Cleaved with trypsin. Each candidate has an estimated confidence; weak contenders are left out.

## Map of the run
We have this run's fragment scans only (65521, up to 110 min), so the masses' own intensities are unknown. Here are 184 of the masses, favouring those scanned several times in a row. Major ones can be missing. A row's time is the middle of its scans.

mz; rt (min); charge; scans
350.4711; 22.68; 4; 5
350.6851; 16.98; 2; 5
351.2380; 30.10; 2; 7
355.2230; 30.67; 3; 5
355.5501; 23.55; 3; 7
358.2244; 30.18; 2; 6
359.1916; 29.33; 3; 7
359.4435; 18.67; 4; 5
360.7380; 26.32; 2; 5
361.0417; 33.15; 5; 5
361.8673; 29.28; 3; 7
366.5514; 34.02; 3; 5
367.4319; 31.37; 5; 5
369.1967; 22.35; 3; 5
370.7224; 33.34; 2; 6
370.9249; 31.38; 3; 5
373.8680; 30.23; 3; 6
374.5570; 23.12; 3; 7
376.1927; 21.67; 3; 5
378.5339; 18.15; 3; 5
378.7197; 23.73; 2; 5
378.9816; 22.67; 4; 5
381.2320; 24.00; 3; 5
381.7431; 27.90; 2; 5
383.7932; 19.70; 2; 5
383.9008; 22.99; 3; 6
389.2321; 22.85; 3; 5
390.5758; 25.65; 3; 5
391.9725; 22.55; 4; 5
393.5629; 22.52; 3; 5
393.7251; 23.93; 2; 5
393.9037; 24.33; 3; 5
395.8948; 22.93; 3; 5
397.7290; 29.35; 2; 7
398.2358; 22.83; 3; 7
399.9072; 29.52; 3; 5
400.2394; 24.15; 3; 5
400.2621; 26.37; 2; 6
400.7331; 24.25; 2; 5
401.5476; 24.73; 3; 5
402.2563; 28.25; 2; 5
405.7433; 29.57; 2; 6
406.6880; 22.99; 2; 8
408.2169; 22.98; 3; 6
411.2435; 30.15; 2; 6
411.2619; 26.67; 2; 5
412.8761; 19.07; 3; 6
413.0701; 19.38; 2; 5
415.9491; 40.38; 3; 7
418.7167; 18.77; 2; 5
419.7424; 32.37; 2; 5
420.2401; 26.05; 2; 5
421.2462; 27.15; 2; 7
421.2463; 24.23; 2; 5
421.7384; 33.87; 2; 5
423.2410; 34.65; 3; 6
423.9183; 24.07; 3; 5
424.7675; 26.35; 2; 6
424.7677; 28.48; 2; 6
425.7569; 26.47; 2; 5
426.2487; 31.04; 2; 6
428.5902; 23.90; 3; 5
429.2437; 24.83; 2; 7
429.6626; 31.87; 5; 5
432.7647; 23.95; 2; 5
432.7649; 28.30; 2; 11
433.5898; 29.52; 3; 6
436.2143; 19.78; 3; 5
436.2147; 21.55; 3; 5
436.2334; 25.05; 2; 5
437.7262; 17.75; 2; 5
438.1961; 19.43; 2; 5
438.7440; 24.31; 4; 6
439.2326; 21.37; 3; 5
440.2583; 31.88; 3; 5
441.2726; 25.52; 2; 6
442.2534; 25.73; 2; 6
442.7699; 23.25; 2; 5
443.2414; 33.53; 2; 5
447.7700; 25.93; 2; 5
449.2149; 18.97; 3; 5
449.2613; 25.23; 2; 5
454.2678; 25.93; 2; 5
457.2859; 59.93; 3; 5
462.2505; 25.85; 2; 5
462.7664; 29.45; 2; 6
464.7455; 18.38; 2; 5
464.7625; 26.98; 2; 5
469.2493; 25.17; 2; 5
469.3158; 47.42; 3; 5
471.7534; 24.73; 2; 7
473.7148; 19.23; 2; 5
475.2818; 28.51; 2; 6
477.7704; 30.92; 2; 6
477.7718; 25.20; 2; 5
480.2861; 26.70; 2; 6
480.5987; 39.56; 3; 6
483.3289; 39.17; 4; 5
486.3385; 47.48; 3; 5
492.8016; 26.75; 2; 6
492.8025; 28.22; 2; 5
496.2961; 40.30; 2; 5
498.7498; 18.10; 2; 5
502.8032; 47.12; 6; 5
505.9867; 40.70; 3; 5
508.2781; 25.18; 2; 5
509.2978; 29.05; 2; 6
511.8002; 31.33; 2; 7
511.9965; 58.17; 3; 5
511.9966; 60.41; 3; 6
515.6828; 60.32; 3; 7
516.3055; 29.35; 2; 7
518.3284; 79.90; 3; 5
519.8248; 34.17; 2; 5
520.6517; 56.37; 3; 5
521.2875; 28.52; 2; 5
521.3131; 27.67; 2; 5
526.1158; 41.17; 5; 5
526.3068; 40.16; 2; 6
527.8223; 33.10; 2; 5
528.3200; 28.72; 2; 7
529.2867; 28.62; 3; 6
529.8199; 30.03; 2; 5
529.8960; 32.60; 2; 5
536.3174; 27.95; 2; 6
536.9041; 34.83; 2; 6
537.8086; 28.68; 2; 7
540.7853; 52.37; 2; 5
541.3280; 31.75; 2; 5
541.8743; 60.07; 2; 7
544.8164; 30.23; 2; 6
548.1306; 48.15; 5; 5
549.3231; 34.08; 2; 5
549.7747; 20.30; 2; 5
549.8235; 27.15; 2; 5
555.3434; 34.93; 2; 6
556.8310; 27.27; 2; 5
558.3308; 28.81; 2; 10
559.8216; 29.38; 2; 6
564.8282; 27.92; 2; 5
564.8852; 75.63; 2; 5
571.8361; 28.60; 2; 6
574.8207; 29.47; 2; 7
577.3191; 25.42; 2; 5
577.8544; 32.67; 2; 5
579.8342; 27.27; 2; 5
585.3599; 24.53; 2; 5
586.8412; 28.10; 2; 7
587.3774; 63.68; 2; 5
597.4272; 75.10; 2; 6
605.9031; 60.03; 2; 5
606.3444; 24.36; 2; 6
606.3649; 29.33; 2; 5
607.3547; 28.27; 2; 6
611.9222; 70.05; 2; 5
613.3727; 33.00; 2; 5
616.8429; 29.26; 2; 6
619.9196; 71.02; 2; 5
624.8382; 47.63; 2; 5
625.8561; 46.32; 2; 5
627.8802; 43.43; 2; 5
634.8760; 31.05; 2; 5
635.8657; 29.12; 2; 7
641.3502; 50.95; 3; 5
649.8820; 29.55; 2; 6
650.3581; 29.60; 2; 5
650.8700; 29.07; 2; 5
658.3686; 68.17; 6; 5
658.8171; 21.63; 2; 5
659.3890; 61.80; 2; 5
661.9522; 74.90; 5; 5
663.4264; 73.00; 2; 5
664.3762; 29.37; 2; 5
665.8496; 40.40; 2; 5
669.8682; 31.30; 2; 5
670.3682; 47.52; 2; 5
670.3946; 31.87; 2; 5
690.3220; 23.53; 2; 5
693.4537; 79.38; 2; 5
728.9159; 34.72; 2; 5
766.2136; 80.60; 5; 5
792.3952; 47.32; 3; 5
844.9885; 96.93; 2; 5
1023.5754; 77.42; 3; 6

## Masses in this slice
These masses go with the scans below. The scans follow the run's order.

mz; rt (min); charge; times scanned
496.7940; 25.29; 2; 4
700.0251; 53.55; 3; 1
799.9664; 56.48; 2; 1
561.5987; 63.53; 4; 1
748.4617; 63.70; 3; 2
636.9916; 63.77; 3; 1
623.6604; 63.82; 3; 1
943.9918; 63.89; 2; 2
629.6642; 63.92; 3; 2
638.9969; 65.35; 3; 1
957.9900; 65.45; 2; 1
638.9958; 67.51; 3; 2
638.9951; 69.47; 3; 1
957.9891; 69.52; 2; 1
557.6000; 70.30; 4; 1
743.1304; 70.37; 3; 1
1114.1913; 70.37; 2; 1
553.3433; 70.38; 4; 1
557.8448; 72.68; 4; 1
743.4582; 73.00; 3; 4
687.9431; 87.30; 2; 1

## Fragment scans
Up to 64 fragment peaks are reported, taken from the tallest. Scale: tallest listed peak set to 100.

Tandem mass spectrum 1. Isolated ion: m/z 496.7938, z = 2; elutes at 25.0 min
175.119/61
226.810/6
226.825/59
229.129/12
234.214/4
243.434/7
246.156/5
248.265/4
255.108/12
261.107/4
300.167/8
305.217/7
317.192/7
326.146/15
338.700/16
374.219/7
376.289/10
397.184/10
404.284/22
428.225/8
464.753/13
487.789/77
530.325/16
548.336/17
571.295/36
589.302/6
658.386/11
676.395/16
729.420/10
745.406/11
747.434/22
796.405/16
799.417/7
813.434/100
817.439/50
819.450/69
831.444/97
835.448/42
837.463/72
First choice: [TMTpro]-VASNAAR
Probability correct: 35%
Identified fragments:
  175.12 y1
  229.13 y2-NH3
  246.16 y2
  300.17 y3-NH3
  305.22 cleaved tag
  317.19 y3
  376.29 a1
  404.28 b1
  487.79 parent-H2O²⁺
  571.30 y6-H2O
  589.30 y6
  658.39 b4-H2O
  676.40 b4
  729.42 b5-H2O
  747.43 b5

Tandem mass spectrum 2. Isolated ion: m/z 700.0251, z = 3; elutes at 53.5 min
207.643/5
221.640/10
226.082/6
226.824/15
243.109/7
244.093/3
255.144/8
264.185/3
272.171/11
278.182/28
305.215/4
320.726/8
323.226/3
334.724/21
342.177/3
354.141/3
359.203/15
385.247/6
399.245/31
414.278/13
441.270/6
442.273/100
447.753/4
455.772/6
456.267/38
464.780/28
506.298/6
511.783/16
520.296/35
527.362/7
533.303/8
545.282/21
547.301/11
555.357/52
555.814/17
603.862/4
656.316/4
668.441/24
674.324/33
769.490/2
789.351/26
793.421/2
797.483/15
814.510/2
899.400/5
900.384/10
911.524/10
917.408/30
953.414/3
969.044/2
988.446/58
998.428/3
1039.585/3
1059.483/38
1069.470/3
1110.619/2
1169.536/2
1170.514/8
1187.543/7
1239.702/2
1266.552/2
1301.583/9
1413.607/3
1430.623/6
First choice: [TMTpro]-HILENQAAQDEWSPR
Probability correct: 99%
Identified fragments:
  221.64 b1²⁺
  226.08 int. EN-H2O
  243.11 int. NQ
  244.09 int. EN
  255.14 y2-NH3
  272.17 y2
  278.18 b2²⁺
  305.22 cleaved tag
  334.72 b3²⁺
  342.18 y3-NH3
  359.20 y3
  399.25 b4²⁺
  414.28 a1
  442.27 b1
  447.75 b5-NH3²⁺
  456.27 b5²⁺
  511.78 b6-NH3²⁺
  520.30 b6²⁺
  527.36 a2
  545.28 y4
  547.30 b7-NH3²⁺
  555.36 b2
  555.81 b7²⁺
  656.32 y5-H2O
  668.44 b3
  674.32 y5
  769.49 a4
  789.35 y6
  797.48 b4
  899.40 y7-H2O
  900.38 y7-NH3
  911.52 b5
  917.41 y7
  988.45 y8
  1039.59 b6
  1059.48 y9
  1110.62 b7
  1169.54 y10-H2O
  1170.51 y10-NH3
  1187.54 y10
  1301.58 y11
  1413.61 y12-NH3
  1430.62 y12

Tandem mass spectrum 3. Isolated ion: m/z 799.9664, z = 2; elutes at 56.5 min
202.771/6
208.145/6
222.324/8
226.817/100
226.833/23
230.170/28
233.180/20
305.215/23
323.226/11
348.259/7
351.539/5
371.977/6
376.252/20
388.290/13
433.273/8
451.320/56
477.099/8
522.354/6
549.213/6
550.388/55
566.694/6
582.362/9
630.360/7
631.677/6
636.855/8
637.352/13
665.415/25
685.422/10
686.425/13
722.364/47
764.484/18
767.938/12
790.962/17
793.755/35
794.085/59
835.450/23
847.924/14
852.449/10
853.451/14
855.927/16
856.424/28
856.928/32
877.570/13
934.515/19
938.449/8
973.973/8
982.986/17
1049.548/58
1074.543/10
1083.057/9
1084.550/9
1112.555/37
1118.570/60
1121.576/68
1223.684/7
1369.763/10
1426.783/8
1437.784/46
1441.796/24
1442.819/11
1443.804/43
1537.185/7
First choice: [TMTpro]-AGSSDIVDVK[TMTpro]
Probability correct: 99%
Identified fragments:
  305.22 cleaved tag
  348.26 a1
  376.25 b1
  433.27 b2
  451.32 y1
  550.39 y2
  665.42 y3
  722.36 b5
  764.48 y4
  790.96 parent-H2O²⁺
  835.45 b6
  877.57 y5
  934.52 b7
  1049.55 b8
  1223.68 y9

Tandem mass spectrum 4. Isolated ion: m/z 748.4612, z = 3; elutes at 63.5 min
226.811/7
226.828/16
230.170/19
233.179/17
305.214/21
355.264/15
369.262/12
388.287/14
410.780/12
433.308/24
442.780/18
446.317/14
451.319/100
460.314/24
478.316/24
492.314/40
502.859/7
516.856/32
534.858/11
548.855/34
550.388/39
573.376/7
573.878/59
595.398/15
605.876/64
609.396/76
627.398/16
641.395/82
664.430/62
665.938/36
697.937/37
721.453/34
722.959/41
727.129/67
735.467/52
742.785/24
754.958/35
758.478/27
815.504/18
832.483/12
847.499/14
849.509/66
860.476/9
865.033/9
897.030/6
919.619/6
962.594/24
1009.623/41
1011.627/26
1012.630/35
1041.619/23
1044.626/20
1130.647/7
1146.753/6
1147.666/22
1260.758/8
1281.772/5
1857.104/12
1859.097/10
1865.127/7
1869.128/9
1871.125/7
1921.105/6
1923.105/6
First choice: [TMTpro]-K[TMTpro]M[Oxidation]VINALNANVK[TMTpro]
Probability correct: 99%
Identified fragments:
  305.21 cleaved tag
  369.26 b1²⁺
  433.31 y1-H2O
  442.78 b2²⁺
  451.32 y1
  492.31 b3²⁺
  548.86 b4²⁺
  550.39 y2
  605.88 b5²⁺
  641.40 b6²⁺
  664.43 y3
  697.94 b7²⁺
  727.13 parent-CH4SO³⁺
  735.47 y4
  742.79 parent-NH3³⁺
  754.96 b8²⁺
  832.48 y5-NH3
  847.50 b10²⁺
  849.51 y5
  897.03 b11²⁺
  919.62 b3-CH4SO
  962.59 y6
  1130.65 y8-NH3
  1146.75 b5-CH4SO
  1147.67 y8
  1260.76 y9
  1281.77 b6

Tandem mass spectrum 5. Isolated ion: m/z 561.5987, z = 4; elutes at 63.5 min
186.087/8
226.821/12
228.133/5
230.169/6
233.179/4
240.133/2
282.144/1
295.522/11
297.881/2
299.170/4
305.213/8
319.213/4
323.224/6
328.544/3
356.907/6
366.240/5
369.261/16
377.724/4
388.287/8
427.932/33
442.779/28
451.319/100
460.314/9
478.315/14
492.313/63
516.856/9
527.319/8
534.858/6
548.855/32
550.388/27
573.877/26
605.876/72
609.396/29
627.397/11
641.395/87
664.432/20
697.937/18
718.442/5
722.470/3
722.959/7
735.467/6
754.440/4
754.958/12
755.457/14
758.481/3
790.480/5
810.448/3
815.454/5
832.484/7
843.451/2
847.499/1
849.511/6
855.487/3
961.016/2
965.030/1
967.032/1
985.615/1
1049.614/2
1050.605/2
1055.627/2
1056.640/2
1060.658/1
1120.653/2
Same neutral mass as scan 4, at another charge and at about the same time. Recurring here: scan 4's b7²⁺, b8²⁺, b10²⁺, y1, y2, y3, y4 and y5.
First choice: [TMTpro]-K[TMTpro]M[Oxidation]VINALNANVK[TMTpro]
Probability correct: 99%
Identified fragments:
  186.09 int. NA
  228.13 int. IN
  299.17 int. INA
  305.21 cleaved tag
  369.26 b1²⁺
  442.78 b2²⁺
  451.32 y1
  492.31 b3²⁺
  548.86 b4²⁺
  550.39 y2
  605.88 b5²⁺
  641.40 b6²⁺
  664.43 y3
  697.94 b7²⁺
  718.44 y4-NH3
  735.47 y4
  754.96 b8²⁺
  755.46 b8²⁺ isotope
  790.48 b9²⁺
  832.48 y5-NH3
  847.50 b10²⁺
  849.51 y5

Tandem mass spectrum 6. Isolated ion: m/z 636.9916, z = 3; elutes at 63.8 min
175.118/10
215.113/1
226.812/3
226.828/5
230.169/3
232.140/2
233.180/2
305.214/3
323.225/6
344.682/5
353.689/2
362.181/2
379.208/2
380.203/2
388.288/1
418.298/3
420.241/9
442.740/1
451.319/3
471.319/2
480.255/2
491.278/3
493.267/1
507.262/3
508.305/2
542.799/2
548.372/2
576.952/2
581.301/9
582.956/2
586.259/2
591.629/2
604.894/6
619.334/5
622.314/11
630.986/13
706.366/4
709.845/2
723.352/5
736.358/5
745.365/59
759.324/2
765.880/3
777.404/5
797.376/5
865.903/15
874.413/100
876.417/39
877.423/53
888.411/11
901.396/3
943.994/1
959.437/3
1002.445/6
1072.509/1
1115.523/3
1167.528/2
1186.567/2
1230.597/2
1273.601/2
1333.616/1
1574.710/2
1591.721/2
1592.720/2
First choice: [TMTpro]-DAQSALTVSETTFGR plus a sodium ion in place of a proton (+21.982 Da), site not determined
Probability correct: 90%
Identified fragments:
  175.12 y1
  215.11 y2-NH3
  232.14 y2
  305.21 cleaved tag
  362.18 y3-NH3
  379.21 y3
  420.24 b1
  480.26 y4
  491.28 b2
  581.30 y5
  619.33 b3
  630.99 parent-H2O³⁺
  706.37 b4
  709.85 y13²⁺
  736.36 y14-H2O²⁺
  745.37 y14²⁺
  777.40 b5
  901.40 y8-NH3
  1002.45 y9-NH3
  1115.52 y10-NH3
  1186.57 y11-NH3
  1273.60 y12-NH3

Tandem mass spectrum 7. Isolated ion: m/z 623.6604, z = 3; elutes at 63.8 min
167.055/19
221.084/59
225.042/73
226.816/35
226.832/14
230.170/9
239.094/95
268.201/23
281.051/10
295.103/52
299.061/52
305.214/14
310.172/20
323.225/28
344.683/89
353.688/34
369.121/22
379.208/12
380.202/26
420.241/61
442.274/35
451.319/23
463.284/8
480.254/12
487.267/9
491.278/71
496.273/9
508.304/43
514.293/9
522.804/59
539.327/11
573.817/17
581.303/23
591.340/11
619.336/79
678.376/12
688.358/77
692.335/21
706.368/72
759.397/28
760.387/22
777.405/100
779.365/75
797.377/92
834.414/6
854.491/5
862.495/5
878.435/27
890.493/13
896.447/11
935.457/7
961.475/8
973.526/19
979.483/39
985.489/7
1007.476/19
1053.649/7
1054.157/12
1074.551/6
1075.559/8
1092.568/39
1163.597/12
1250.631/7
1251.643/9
First choice: unidentified

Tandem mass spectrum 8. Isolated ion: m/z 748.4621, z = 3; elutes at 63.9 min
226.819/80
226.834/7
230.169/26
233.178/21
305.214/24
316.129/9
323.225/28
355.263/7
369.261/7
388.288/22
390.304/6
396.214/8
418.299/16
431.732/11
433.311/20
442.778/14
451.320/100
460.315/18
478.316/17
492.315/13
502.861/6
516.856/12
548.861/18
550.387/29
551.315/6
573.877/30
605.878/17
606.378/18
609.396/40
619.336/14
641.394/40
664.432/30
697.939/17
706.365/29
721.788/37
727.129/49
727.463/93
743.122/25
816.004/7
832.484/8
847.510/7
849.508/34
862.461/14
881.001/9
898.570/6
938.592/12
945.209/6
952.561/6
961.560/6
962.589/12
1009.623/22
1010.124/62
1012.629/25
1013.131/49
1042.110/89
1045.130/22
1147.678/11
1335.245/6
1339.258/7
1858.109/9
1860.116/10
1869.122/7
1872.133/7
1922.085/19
Same neutral mass as scan 5, at another charge and at about the same time. Recurring here: that scan's b5²⁺, b6²⁺, b7²⁺, b10²⁺, y1, y2, y3 and y5.
First choice: [TMTpro]-K[TMTpro]M[Oxidation]VINALNANVK[TMTpro]
Probability correct: 99%
Identified fragments:
  305.21 cleaved tag
  369.26 b1²⁺
  433.31 y1-H2O
  442.78 b2²⁺
  451.32 y1
  492.32 b3²⁺
  548.86 b4²⁺
  550.39 y2
  605.88 b5²⁺
  606.38 b5²⁺ isotope
  641.39 b6²⁺
  664.43 y3
  697.94 b7²⁺
  727.13 parent-CH4SO³⁺
  727.46 parent-CH4SO³⁺ isotope
  832.48 y5-NH3
  847.51 b10²⁺
  849.51 y5
  962.59 y6
  1147.68 y8

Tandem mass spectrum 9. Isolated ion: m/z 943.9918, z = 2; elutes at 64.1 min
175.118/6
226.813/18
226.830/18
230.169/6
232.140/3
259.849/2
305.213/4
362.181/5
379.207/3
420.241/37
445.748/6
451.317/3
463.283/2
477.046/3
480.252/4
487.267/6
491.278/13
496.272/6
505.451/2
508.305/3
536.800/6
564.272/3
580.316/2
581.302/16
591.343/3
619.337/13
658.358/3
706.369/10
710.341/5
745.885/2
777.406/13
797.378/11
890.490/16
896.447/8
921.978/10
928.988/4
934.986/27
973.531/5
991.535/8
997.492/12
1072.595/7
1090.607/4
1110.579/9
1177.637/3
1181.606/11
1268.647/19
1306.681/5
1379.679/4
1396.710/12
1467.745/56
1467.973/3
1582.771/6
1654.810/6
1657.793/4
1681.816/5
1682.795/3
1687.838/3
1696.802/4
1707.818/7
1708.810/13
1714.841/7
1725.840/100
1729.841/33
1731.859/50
Compared with scan 6, this peptide measures about 21.98 Da lighter. Recurring here: that scan's b3, b4, b5, y1, y2, y3, y4 and y5.
First choice: [TMTpro]-DAQSALTVSETTFGR
Probability correct: 99%
Identified fragments:
  175.12 y1
  232.14 y2
  305.21 cleaved tag
  362.18 y3-NH3
  379.21 y3
  420.24 b1
  463.28 a2
  480.25 y4
  491.28 b2
  564.27 y5-NH3
  581.30 y5
  591.34 a3
  619.34 b3
  706.37 b4
  710.34 y6
  777.41 b5
  797.38 y7
  890.49 b6
  896.45 y8
  934.99 parent-H2O²⁺
  973.53 b7-H2O
  991.54 b7
  997.49 y9
  1072.60 b8-H2O
  1090.61 b8
  1110.58 y10
  1177.64 b9
  1181.61 y11
  1268.65 y12
  1306.68 b10
  1379.68 y13-NH3
  1396.71 y13
  1467.75 y14

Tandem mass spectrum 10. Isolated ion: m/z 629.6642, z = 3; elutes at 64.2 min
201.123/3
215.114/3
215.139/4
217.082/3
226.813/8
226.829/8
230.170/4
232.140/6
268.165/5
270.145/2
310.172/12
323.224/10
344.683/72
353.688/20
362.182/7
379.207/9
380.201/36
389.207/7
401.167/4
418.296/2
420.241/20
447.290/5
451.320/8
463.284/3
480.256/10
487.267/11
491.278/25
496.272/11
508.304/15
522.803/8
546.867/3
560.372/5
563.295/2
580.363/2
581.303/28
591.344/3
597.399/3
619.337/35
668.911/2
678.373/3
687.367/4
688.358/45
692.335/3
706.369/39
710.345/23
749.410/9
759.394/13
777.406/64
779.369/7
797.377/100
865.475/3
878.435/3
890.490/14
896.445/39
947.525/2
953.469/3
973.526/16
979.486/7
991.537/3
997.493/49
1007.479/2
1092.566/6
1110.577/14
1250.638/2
Same neutral mass as scan 9, at another charge and at about the same time. Shared peaks include that scan's y3, y4, y5, y6, y7, y8, y9 and y10.
First choice: [TMTpro]-DAQSALTVSETTFGR
Probability correct: 99%
Identified fragments:
  201.12 int. TV
  215.11 y2-NH3
  215.14 int. LT
  217.08 int. SE
  232.14 y2
  362.18 y3-NH3
  379.21 y3
  420.24 b1
  463.28 a2
  480.26 y4
  491.28 b2
  563.30 y5-H2O
  581.30 y5
  591.34 a3
  619.34 b3
  678.37 a4
  688.36 b4-H2O
  692.34 y6-H2O
  706.37 b4
  710.35 y6
  749.41 a5
  759.39 b5-H2O
  777.41 b5
  779.37 y7-H2O
  797.38 y7
  878.44 y8-H2O
  890.49 b6
  896.45 y8
  973.53 b7-H2O
  979.49 y9-H2O
  991.54 b7
  997.49 y9
  1092.57 y10-H2O
  1110.58 y10
  1250.64 y12-H2O

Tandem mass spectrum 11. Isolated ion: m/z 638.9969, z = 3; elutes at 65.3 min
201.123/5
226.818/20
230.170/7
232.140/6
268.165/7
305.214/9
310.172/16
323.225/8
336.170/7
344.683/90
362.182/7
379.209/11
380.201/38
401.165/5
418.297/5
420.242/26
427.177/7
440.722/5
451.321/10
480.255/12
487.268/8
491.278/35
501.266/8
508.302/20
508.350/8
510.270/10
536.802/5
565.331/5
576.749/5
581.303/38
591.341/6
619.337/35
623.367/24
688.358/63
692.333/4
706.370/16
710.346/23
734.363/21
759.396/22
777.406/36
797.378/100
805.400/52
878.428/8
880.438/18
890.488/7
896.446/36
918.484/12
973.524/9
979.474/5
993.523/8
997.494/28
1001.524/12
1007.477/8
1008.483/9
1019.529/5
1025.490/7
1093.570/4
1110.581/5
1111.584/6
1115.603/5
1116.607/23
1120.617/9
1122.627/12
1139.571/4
Relative to scan 10, this peptide measures about 28.00 Da heavier. The peaks in common include that scan's b6, y2, y3, y4, y5, y6, y7 and y8. Moved by the same mass: scan 10's b7 to 1019.53, y9 to 1025.49.
First choice: [TMTpro]-DAQSALT[Formyl]VSETTFGR
Probability correct: 85%
Identified fragments:
  232.14 y2
  305.21 cleaved tag
  362.18 y3-NH3
  379.21 y3
  420.24 b1
  480.26 y4
  491.28 b2
  581.30 y5
  591.34 a3
  619.34 b3
  688.36 b4-H2O
  692.33 y6-H2O
  706.37 b4
  710.35 y6
  759.40 b5-H2O
  777.41 b5
  797.38 y7
  878.43 y8-H2O
  890.49 b6
  896.45 y8
  1001.52 b7-H2O
  1007.48 y9-H2O
  1008.48 y9-H2O isotope
  1019.53 b7
  1025.49 y9

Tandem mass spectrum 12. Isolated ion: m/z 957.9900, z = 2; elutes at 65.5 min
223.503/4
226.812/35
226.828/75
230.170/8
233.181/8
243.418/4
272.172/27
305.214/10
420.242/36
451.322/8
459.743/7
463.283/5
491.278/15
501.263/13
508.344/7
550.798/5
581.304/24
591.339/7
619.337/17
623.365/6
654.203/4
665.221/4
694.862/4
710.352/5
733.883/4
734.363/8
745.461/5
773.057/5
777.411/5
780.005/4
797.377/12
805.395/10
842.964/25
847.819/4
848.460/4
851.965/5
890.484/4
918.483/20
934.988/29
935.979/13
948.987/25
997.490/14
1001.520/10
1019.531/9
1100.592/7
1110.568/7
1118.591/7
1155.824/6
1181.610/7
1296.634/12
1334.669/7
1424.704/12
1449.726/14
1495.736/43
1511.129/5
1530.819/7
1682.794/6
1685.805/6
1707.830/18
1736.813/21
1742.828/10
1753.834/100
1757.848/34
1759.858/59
The same neutral mass as scan 11, at another charge and at about the same time. A modification may sit on another residue here, which would move the fragments between the two sites. The peaks in common include that scan's b1, b2, b3, b7, y5, y6 and y7.
First choice: [TMTpro]-DAQS[Formyl]ALTVSETTFGR
Probability correct: 90%
Identified fragments:
  305.21 cleaved tag
  420.24 b1
  463.28 a2
  491.28 b2
  581.30 y5
  591.34 a3
  619.34 b3
  710.35 y6
  734.36 b4
  797.38 y7
  805.40 b5
  890.48 a6
  918.48 b6
  948.99 parent-H2O²⁺
  997.49 y9
  1001.52 b7-H2O
  1019.53 b7
  1100.59 b8-H2O
  1110.57 y10
  1118.59 b8
  1181.61 y11
  1296.63 y12
  1334.67 b10
  1424.70 y13
  1495.74 y14

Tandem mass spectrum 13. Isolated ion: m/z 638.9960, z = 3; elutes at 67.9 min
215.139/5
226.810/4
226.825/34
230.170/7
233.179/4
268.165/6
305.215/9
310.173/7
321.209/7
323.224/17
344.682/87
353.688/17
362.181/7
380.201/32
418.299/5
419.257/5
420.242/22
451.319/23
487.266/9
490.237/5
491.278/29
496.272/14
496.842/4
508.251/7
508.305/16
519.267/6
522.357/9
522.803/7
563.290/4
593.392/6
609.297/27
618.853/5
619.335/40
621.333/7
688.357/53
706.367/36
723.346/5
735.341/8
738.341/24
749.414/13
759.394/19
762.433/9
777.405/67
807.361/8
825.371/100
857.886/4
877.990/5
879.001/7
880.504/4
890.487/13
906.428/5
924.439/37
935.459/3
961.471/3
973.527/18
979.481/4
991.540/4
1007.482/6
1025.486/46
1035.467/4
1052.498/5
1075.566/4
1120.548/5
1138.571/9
The same neutral mass as scan 12, at another charge, but 2 min later. A modification may sit on another residue here, which would move the fragments between the two sites. Recurring here: that scan's b1, b2 and b3.
First choice: [TMTpro]-DAQSALTVSETT[Formyl]FGR
Probability correct: 85%
Identified fragments:
  215.14 int. LT
  305.22 cleaved tag
  362.18 y3-NH3
  420.24 b1
  490.24 y4-H2O
  491.28 b2
  508.25 y4
  609.30 y5
  619.34 b3
  688.36 b4-H2O
  706.37 b4
  738.34 y6
  749.41 a5
  759.39 b5-H2O
  777.41 b5
  807.36 y7-H2O
  825.37 y7
  890.49 b6
  906.43 y8-H2O
  924.44 y8
  973.53 b7-H2O
  991.54 b7
  1007.48 y9-H2O
  1025.49 y9
  1138.57 y10

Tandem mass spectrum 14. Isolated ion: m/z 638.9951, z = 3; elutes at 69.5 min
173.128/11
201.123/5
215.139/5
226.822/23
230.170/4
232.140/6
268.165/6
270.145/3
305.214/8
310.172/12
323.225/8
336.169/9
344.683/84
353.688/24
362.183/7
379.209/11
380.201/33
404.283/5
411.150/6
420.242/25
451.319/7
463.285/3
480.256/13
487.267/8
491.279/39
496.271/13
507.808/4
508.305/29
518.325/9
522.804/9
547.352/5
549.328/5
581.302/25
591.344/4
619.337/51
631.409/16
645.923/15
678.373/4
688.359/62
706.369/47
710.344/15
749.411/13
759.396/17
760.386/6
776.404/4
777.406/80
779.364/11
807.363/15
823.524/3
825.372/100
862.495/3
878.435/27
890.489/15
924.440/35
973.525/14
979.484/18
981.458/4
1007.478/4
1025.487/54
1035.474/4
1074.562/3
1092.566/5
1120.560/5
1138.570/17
Same neutral mass as scan 12, at another charge, but 4 min later. A modification may sit on another residue here, which would move the fragments between the two sites. The peaks in common include scan 12's b1, b2, b3, y5 and y6.
First choice: [TMTpro]-DAQSALTVS[Formyl]ETTFGR
Probability correct: 90%
Identified fragments:
  173.13 int. TV-CO
  201.12 int. TV
  215.14 int. LT
  232.14 y2
  305.21 cleaved tag
  362.18 y3-NH3
  379.21 y3
  420.24 b1
  463.29 a2
  480.26 y4
  491.28 b2
  581.30 y5
  591.34 a3
  619.34 b3
  678.37 a4
  688.36 b4-H2O
  706.37 b4
  710.34 y6
  749.41 a5
  759.40 b5-H2O
  777.41 b5
  807.36 y7-H2O
  825.37 y7
  862.50 a6
  890.49 b6
  924.44 y8
  973.53 b7-H2O
  1007.48 y9-H2O
  1025.49 y9
  1120.56 y10-H2O
  1138.57 y10

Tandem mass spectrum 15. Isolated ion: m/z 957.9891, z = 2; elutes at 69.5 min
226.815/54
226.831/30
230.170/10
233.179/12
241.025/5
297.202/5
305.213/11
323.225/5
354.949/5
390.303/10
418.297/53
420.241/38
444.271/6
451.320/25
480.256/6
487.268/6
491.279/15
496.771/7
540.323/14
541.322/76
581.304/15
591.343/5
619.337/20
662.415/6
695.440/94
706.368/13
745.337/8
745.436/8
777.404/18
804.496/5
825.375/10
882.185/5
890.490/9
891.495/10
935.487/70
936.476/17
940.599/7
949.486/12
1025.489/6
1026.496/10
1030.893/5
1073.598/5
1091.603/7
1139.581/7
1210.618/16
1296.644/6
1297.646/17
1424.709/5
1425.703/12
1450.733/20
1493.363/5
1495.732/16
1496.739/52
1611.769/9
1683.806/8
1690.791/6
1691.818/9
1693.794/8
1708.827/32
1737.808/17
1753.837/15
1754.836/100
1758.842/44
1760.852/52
Same neutral mass as scan 14, in a different charge state and at about the same time. Shared peaks include scan 14's b3, b4, b5, b6, y4, y5, y7 and y9.
First choice: [TMTpro]-DAQSALTVS[Formyl]ETTFGR
Probability correct: 85%
Identified fragments:
  305.21 cleaved tag
  420.24 b1
  480.26 y4
  491.28 b2
  581.30 y5
  591.34 a3
  619.34 b3
  706.37 b4
  777.40 b5
  825.38 y7
  890.49 b6
  891.50 b6 isotope
  1025.49 y9
  1296.64 y12
  1424.71 y13
  1495.73 y14

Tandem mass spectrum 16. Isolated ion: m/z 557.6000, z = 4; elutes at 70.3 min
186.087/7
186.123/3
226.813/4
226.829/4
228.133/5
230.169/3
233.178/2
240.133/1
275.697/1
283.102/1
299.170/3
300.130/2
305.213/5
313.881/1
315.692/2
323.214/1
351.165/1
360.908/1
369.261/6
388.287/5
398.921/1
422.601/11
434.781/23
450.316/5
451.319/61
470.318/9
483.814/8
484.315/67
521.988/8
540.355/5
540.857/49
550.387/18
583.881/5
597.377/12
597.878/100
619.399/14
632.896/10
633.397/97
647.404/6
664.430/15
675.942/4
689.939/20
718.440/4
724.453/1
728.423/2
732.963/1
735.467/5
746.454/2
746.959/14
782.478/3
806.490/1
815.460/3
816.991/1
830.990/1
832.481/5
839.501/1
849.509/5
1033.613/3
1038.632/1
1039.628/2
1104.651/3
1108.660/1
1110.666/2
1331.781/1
Compared with scan 4, this peptide measures about 15.99 Da lighter. Recurring here: scan 4's b1²⁺, y1, y2, y3, y4 and y5. Shifted by that mass, divided by the ion's charge: that scan's b2²⁺ to 434.78, b3²⁺ to 484.32, b4²⁺ to 540.86, b5²⁺ to 597.88, b6²⁺ to 633.40.
First choice: [TMTpro]-K[TMTpro]MVINALNANVK[TMTpro]
Probability correct: 99%
Identified fragments:
  186.09 int. NA
  228.13 int. IN
  275.70 y2²⁺
  299.17 int. INA
  300.13 int. NAN
  305.21 cleaved tag
  369.26 b1²⁺
  434.78 b2²⁺
  451.32 y1
  484.32 b3²⁺
  540.86 b4²⁺
  550.39 y2
  597.88 b5²⁺
  633.40 b6²⁺
  647.40 y3-NH3
  664.43 y3
  689.94 b7²⁺
  718.44 y4-NH3
  735.47 y4
  746.96 b8²⁺
  782.48 b9²⁺
  830.99 b10-NH3²⁺
  832.48 y5-NH3
  839.50 b10²⁺
  849.51 y5

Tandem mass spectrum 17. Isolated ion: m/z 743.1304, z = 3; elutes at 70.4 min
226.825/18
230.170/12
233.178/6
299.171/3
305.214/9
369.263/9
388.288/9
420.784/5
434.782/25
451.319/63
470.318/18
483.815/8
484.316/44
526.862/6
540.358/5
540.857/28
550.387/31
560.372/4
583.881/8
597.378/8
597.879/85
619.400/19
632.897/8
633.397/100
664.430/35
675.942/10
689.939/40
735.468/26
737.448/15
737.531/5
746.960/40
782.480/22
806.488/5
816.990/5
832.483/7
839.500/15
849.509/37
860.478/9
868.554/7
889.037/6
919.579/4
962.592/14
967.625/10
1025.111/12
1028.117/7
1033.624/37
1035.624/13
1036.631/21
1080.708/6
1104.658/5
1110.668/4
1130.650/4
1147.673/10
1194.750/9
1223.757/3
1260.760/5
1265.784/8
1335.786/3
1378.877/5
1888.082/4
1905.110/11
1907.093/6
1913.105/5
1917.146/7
The same neutral mass as scan 16, at another charge and at about the same time. Shared peaks include that scan's b8²⁺, b9²⁺, b10²⁺, y1, y2, y3, y4 and y5.
First choice: [TMTpro]-K[TMTpro]MVINALNANVK[TMTpro]
Probability correct: 99%
Identified fragments:
  299.17 int. INA
  305.21 cleaved tag
  369.26 b1²⁺
  434.78 b2²⁺
  451.32 y1
  484.32 b3²⁺
  540.86 b4²⁺
  550.39 y2
  597.88 b5²⁺
  633.40 b6²⁺
  664.43 y3
  689.94 b7²⁺
  735.47 y4
  737.45 parent-NH3³⁺
  746.96 b8²⁺
  782.48 b9²⁺
  832.48 y5-NH3
  839.50 b10²⁺
  849.51 y5
  868.55 b2
  889.04 b11²⁺
  962.59 y6
  967.63 b3
  1033.62 y7
  1080.71 b4
  1130.65 y8-NH3
  1147.67 y8
  1194.75 b5
  1260.76 y9
  1265.78 b6
  1378.88 b7

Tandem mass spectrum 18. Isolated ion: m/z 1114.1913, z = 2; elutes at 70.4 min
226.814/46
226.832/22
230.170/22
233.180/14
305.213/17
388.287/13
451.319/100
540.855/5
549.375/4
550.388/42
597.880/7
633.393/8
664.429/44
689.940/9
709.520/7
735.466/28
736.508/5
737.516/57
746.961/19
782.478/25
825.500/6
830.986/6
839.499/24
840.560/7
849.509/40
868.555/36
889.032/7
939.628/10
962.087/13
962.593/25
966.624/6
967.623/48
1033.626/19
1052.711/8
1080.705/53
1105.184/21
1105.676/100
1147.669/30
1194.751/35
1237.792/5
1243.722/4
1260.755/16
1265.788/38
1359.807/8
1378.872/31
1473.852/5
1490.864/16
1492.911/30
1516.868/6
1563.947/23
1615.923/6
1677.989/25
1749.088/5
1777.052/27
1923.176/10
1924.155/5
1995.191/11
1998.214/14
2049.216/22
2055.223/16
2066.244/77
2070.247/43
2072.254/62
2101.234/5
The same neutral mass as scan 17, at another charge and at about the same time. Recurring here: that scan's y2, y3, y4, y5, y6, y7, y8 and y9.
First choice: [TMTpro]-K[TMTpro]MVINALNANVK[TMTpro]
Probability correct: 99%
Identified fragments:
  305.21 cleaved tag
  451.32 y1
  550.39 y2
  633.39 b6²⁺
  664.43 y3
  689.94 b7²⁺
  709.52 a1
  735.47 y4
  737.52 b1
  746.96 b8²⁺
  782.48 b9²⁺
  830.99 b10-NH3²⁺
  839.50 b10²⁺
  840.56 a2
  849.51 y5
  868.56 b2
  889.03 b11²⁺
  939.63 a3
  962.59 y6
  967.62 b3
  1033.63 y7
  1052.71 a4
  1080.71 b4
  1105.18 parent-H2O²⁺
  1105.68 parent-NH3²⁺
  1147.67 y8
  1194.75 b5
  1237.79 a6
  1243.72 y9-NH3
  1260.76 y9
  1265.79 b6
  1378.87 b7
  1490.86 y11
  1492.91 b8
  1563.95 b9
  1677.99 b10
  1777.05 b11

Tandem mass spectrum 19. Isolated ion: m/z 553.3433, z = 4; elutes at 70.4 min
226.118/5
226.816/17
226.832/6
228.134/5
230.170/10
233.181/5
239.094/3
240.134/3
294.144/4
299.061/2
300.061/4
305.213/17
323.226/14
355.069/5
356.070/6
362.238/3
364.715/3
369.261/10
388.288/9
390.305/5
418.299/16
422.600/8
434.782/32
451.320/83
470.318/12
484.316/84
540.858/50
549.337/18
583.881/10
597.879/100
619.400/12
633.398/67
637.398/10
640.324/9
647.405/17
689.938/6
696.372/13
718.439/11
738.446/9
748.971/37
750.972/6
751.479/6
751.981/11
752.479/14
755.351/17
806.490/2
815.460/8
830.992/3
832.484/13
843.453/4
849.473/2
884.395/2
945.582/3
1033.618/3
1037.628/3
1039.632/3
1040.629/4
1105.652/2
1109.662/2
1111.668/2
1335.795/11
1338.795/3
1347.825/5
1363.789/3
First choice: [TMTpro]-K[TMTpro]MVINALNAN[Ammonia-loss]VK[TMTpro]
Probability correct: 50%
Not ruled out: [TMTpro]-K[TMTpro]MVINALN[Ammonia-loss]ANVK[TMTpro], 25%
Identified fragments, taking the likeliest candidate:
  228.13 int. IN
  305.21 cleaved tag
  369.26 b1²⁺
  434.78 b2²⁺
  451.32 y1
  484.32 b3²⁺
  540.86 b4²⁺
  597.88 b5²⁺
  633.40 b6²⁺
  647.41 y3
  689.94 b7²⁺
  718.44 y4
  738.45 b8-NH3²⁺
  815.46 y5-NH3
  830.99 b10²⁺
  832.48 y5

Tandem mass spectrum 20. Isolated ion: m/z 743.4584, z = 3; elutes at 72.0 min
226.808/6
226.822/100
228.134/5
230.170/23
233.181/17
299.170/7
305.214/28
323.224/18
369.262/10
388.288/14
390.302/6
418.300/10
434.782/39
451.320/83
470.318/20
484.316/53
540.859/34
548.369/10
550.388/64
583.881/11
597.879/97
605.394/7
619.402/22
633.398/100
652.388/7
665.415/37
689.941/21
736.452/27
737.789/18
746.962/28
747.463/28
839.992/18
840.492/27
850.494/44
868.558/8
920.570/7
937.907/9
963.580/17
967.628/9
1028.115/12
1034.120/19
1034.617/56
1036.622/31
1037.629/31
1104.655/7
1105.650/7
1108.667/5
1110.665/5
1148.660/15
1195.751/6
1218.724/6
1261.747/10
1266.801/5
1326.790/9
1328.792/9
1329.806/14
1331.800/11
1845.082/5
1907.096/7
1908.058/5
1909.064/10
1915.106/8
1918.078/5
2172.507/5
Relative to scan 16, the neutral mass is about 0.98 Da heavier. Recurring here: scan 16's b3²⁺, b4²⁺, b5²⁺, b6²⁺, b7²⁺, b8²⁺, y1 and y2. Moved by the same mass, divided by the ion's charge: scan 16's b10²⁺ to 839.99, y3 to 665.42, y4 to 736.45, y5 to 850.49.
First choice: [TMTpro]-K[TMTpro]MVINALNAN[Deamidated]VK[TMTpro]
Probability correct: 99%
Identified fragments:
  228.13 int. IN
  299.17 int. INA
  305.21 cleaved tag
  369.26 b1²⁺
  434.78 b2²⁺
  451.32 y1
  484.32 b3²⁺
  540.86 b4²⁺
  550.39 y2
  597.88 b5²⁺
  633.40 b6²⁺
  665.42 y3
  689.94 b7²⁺
  736.45 y4
  737.79 parent-NH3³⁺
  746.96 b8²⁺
  747.46 b8²⁺ isotope
  839.99 b10²⁺
  840.49 b10²⁺ isotope
  850.49 y5
  868.56 b2
  963.58 y6
  967.63 b3
  1034.62 y7
  1148.66 y8
  1261.75 y9

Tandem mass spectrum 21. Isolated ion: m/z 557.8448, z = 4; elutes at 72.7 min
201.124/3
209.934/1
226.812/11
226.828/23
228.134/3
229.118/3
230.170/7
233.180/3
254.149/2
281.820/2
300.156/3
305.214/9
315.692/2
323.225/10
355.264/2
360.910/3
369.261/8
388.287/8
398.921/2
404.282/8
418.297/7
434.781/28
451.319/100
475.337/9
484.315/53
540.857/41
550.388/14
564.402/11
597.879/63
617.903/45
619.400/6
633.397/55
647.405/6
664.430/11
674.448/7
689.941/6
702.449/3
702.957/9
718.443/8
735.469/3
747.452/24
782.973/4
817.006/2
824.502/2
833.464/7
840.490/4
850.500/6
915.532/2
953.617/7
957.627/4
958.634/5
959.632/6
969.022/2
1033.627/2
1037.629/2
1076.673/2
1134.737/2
The same neutral mass as scan 20, at another charge. A modification may sit on another residue here, which would move the fragments between the two sites. The peaks in common include scan 20's b3²⁺, b4²⁺, b5²⁺, b6²⁺, b7²⁺, y1, y2 and y5.
First choice: [TMTpro]-K[TMTpro]MVINALN[Deamidated]ANVK[TMTpro]
Probability correct: 99%
Identified fragments:
  201.12 int. LN[Deamidated]-CO
  228.13 int. IN
  229.12 int. LN[Deamidated]
  300.16 int. ALN[Deamidated]
  305.21 cleaved tag
  369.26 b1²⁺
  434.78 b2²⁺
  451.32 y1
  484.32 b3²⁺
  540.86 b4²⁺
  550.39 y2
  597.88 b5²⁺
  633.40 b6²⁺
  647.41 y3-NH3
  664.43 y3
  689.94 b7²⁺
  718.44 y4-NH3
  735.47 y4
  747.45 b8²⁺
  782.97 b9²⁺
  833.46 y5-NH3
  850.50 y5

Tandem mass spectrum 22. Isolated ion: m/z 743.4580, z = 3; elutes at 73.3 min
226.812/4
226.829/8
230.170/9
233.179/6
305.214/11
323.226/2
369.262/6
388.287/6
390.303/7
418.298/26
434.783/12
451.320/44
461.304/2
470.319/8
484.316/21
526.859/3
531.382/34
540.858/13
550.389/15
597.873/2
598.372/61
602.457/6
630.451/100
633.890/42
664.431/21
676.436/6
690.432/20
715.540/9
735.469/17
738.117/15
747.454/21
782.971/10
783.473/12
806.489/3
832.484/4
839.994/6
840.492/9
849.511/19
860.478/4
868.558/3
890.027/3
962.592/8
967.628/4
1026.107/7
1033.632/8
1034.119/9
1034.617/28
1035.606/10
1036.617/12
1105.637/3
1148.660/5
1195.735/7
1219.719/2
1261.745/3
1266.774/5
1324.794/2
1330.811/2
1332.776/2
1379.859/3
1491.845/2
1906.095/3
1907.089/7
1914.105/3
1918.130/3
The same precursor as scan 20. A modification may sit on another residue here, which would move the fragments between the two sites. Recurring here: that scan's b3, b3²⁺, b4²⁺, b10²⁺, y1, y2, y8 and y9.
First choice: [TMTpro]-K[TMTpro]MVIN[Deamidated]ALNANVK[TMTpro]
Probability correct: 99%
Identified fragments:
  305.21 cleaved tag
  369.26 b1²⁺
  434.78 b2²⁺
  451.32 y1
  484.32 b3²⁺
  540.86 b4²⁺
  550.39 y2
  598.37 b5²⁺
  633.89 b6²⁺
  664.43 y3
  690.43 b7²⁺
  735.47 y4
  747.45 b8²⁺
  782.97 b9²⁺
  783.47 b9²⁺ isotope
  832.48 y5-NH3
  839.99 b10²⁺
  840.49 b10²⁺ isotope
  849.51 y5
  868.56 b2
  962.59 y6
  967.63 b3
  1033.63 y7
  1148.66 y8
  1195.74 b5
  1261.75 y9
  1266.77 b6
  1379.86 b7
  1491.85 y11

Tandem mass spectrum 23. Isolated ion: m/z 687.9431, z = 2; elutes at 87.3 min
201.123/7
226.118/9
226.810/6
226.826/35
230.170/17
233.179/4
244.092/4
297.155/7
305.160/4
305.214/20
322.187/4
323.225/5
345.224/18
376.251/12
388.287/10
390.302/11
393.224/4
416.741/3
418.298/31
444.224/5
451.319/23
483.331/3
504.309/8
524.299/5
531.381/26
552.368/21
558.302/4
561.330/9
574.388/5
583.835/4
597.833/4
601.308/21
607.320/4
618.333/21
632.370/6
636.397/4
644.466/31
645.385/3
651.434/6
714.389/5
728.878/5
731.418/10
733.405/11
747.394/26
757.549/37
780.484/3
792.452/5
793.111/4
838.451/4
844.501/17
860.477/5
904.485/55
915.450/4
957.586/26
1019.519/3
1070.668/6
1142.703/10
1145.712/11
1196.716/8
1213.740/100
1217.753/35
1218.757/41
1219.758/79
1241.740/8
First choice: [TMTpro]-LIILPQAFR
Probability correct: 99%
Identified fragments:
  297.16 int. PQA
  305.16 y2-NH3
  305.21 cleaved tag
  322.19 y2
  390.30 a1
  393.22 y3
  418.30 b1
  444.22 int. PQAF
  531.38 b2
  601.31 y5-NH3
  618.33 y5
  644.47 b3
  714.39 y6-NH3
  731.42 y6
  757.55 b4
  844.50 y7
  957.59 y8

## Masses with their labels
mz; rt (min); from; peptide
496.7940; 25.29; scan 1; [TMTpro]-VASNAAR (only a guess)
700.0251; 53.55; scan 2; [TMTpro]-HILENQAAQDEWSPR
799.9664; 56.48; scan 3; [TMTpro]-AGSSDIVDVK[TMTpro]
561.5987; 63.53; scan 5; [TMTpro]-K[TMTpro]M[Oxidation]VINALNANVK[TMTpro]
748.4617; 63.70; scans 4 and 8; [TMTpro]-K[TMTpro]M[Oxidation]VINALNANVK[TMTpro]
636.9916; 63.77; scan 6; [TMTpro]-DAQSALTVSETTFGR plus a sodium ion in place of a proton (+21.982 Da), site not determined
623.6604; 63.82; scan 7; unlabelled
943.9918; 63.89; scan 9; [TMTpro]-DAQSALTVSETTFGR
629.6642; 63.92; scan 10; [TMTpro]-DAQSALTVSETTFGR
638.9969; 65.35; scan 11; [TMTpro]-DAQSALT[Formyl]VSETTFGR
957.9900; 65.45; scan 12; [TMTpro]-DAQS[Formyl]ALTVSETTFGR
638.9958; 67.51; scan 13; [TMTpro]-DAQSALTVSETT[Formyl]FGR
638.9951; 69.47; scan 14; [TMTpro]-DAQSALTVS[Formyl]ETTFGR
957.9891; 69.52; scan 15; [TMTpro]-DAQSALTVS[Formyl]ETTFGR
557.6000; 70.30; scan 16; [TMTpro]-K[TMTpro]MVINALNANVK[TMTpro]
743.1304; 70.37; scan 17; [TMTpro]-K[TMTpro]MVINALNANVK[TMTpro]
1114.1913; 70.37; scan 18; [TMTpro]-K[TMTpro]MVINALNANVK[TMTpro]
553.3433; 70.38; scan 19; [TMTpro]-K[TMTpro]MVINALNAN[Ammonia-loss]VK[TMTpro] (only a guess)
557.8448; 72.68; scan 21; [TMTpro]-K[TMTpro]MVINALN[Deamidated]ANVK[TMTpro]
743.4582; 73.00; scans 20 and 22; [TMTpro]-K[TMTpro]MVIN[Deamidated]ALNANVK[TMTpro]
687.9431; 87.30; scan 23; [TMTpro]-LIILPQAFR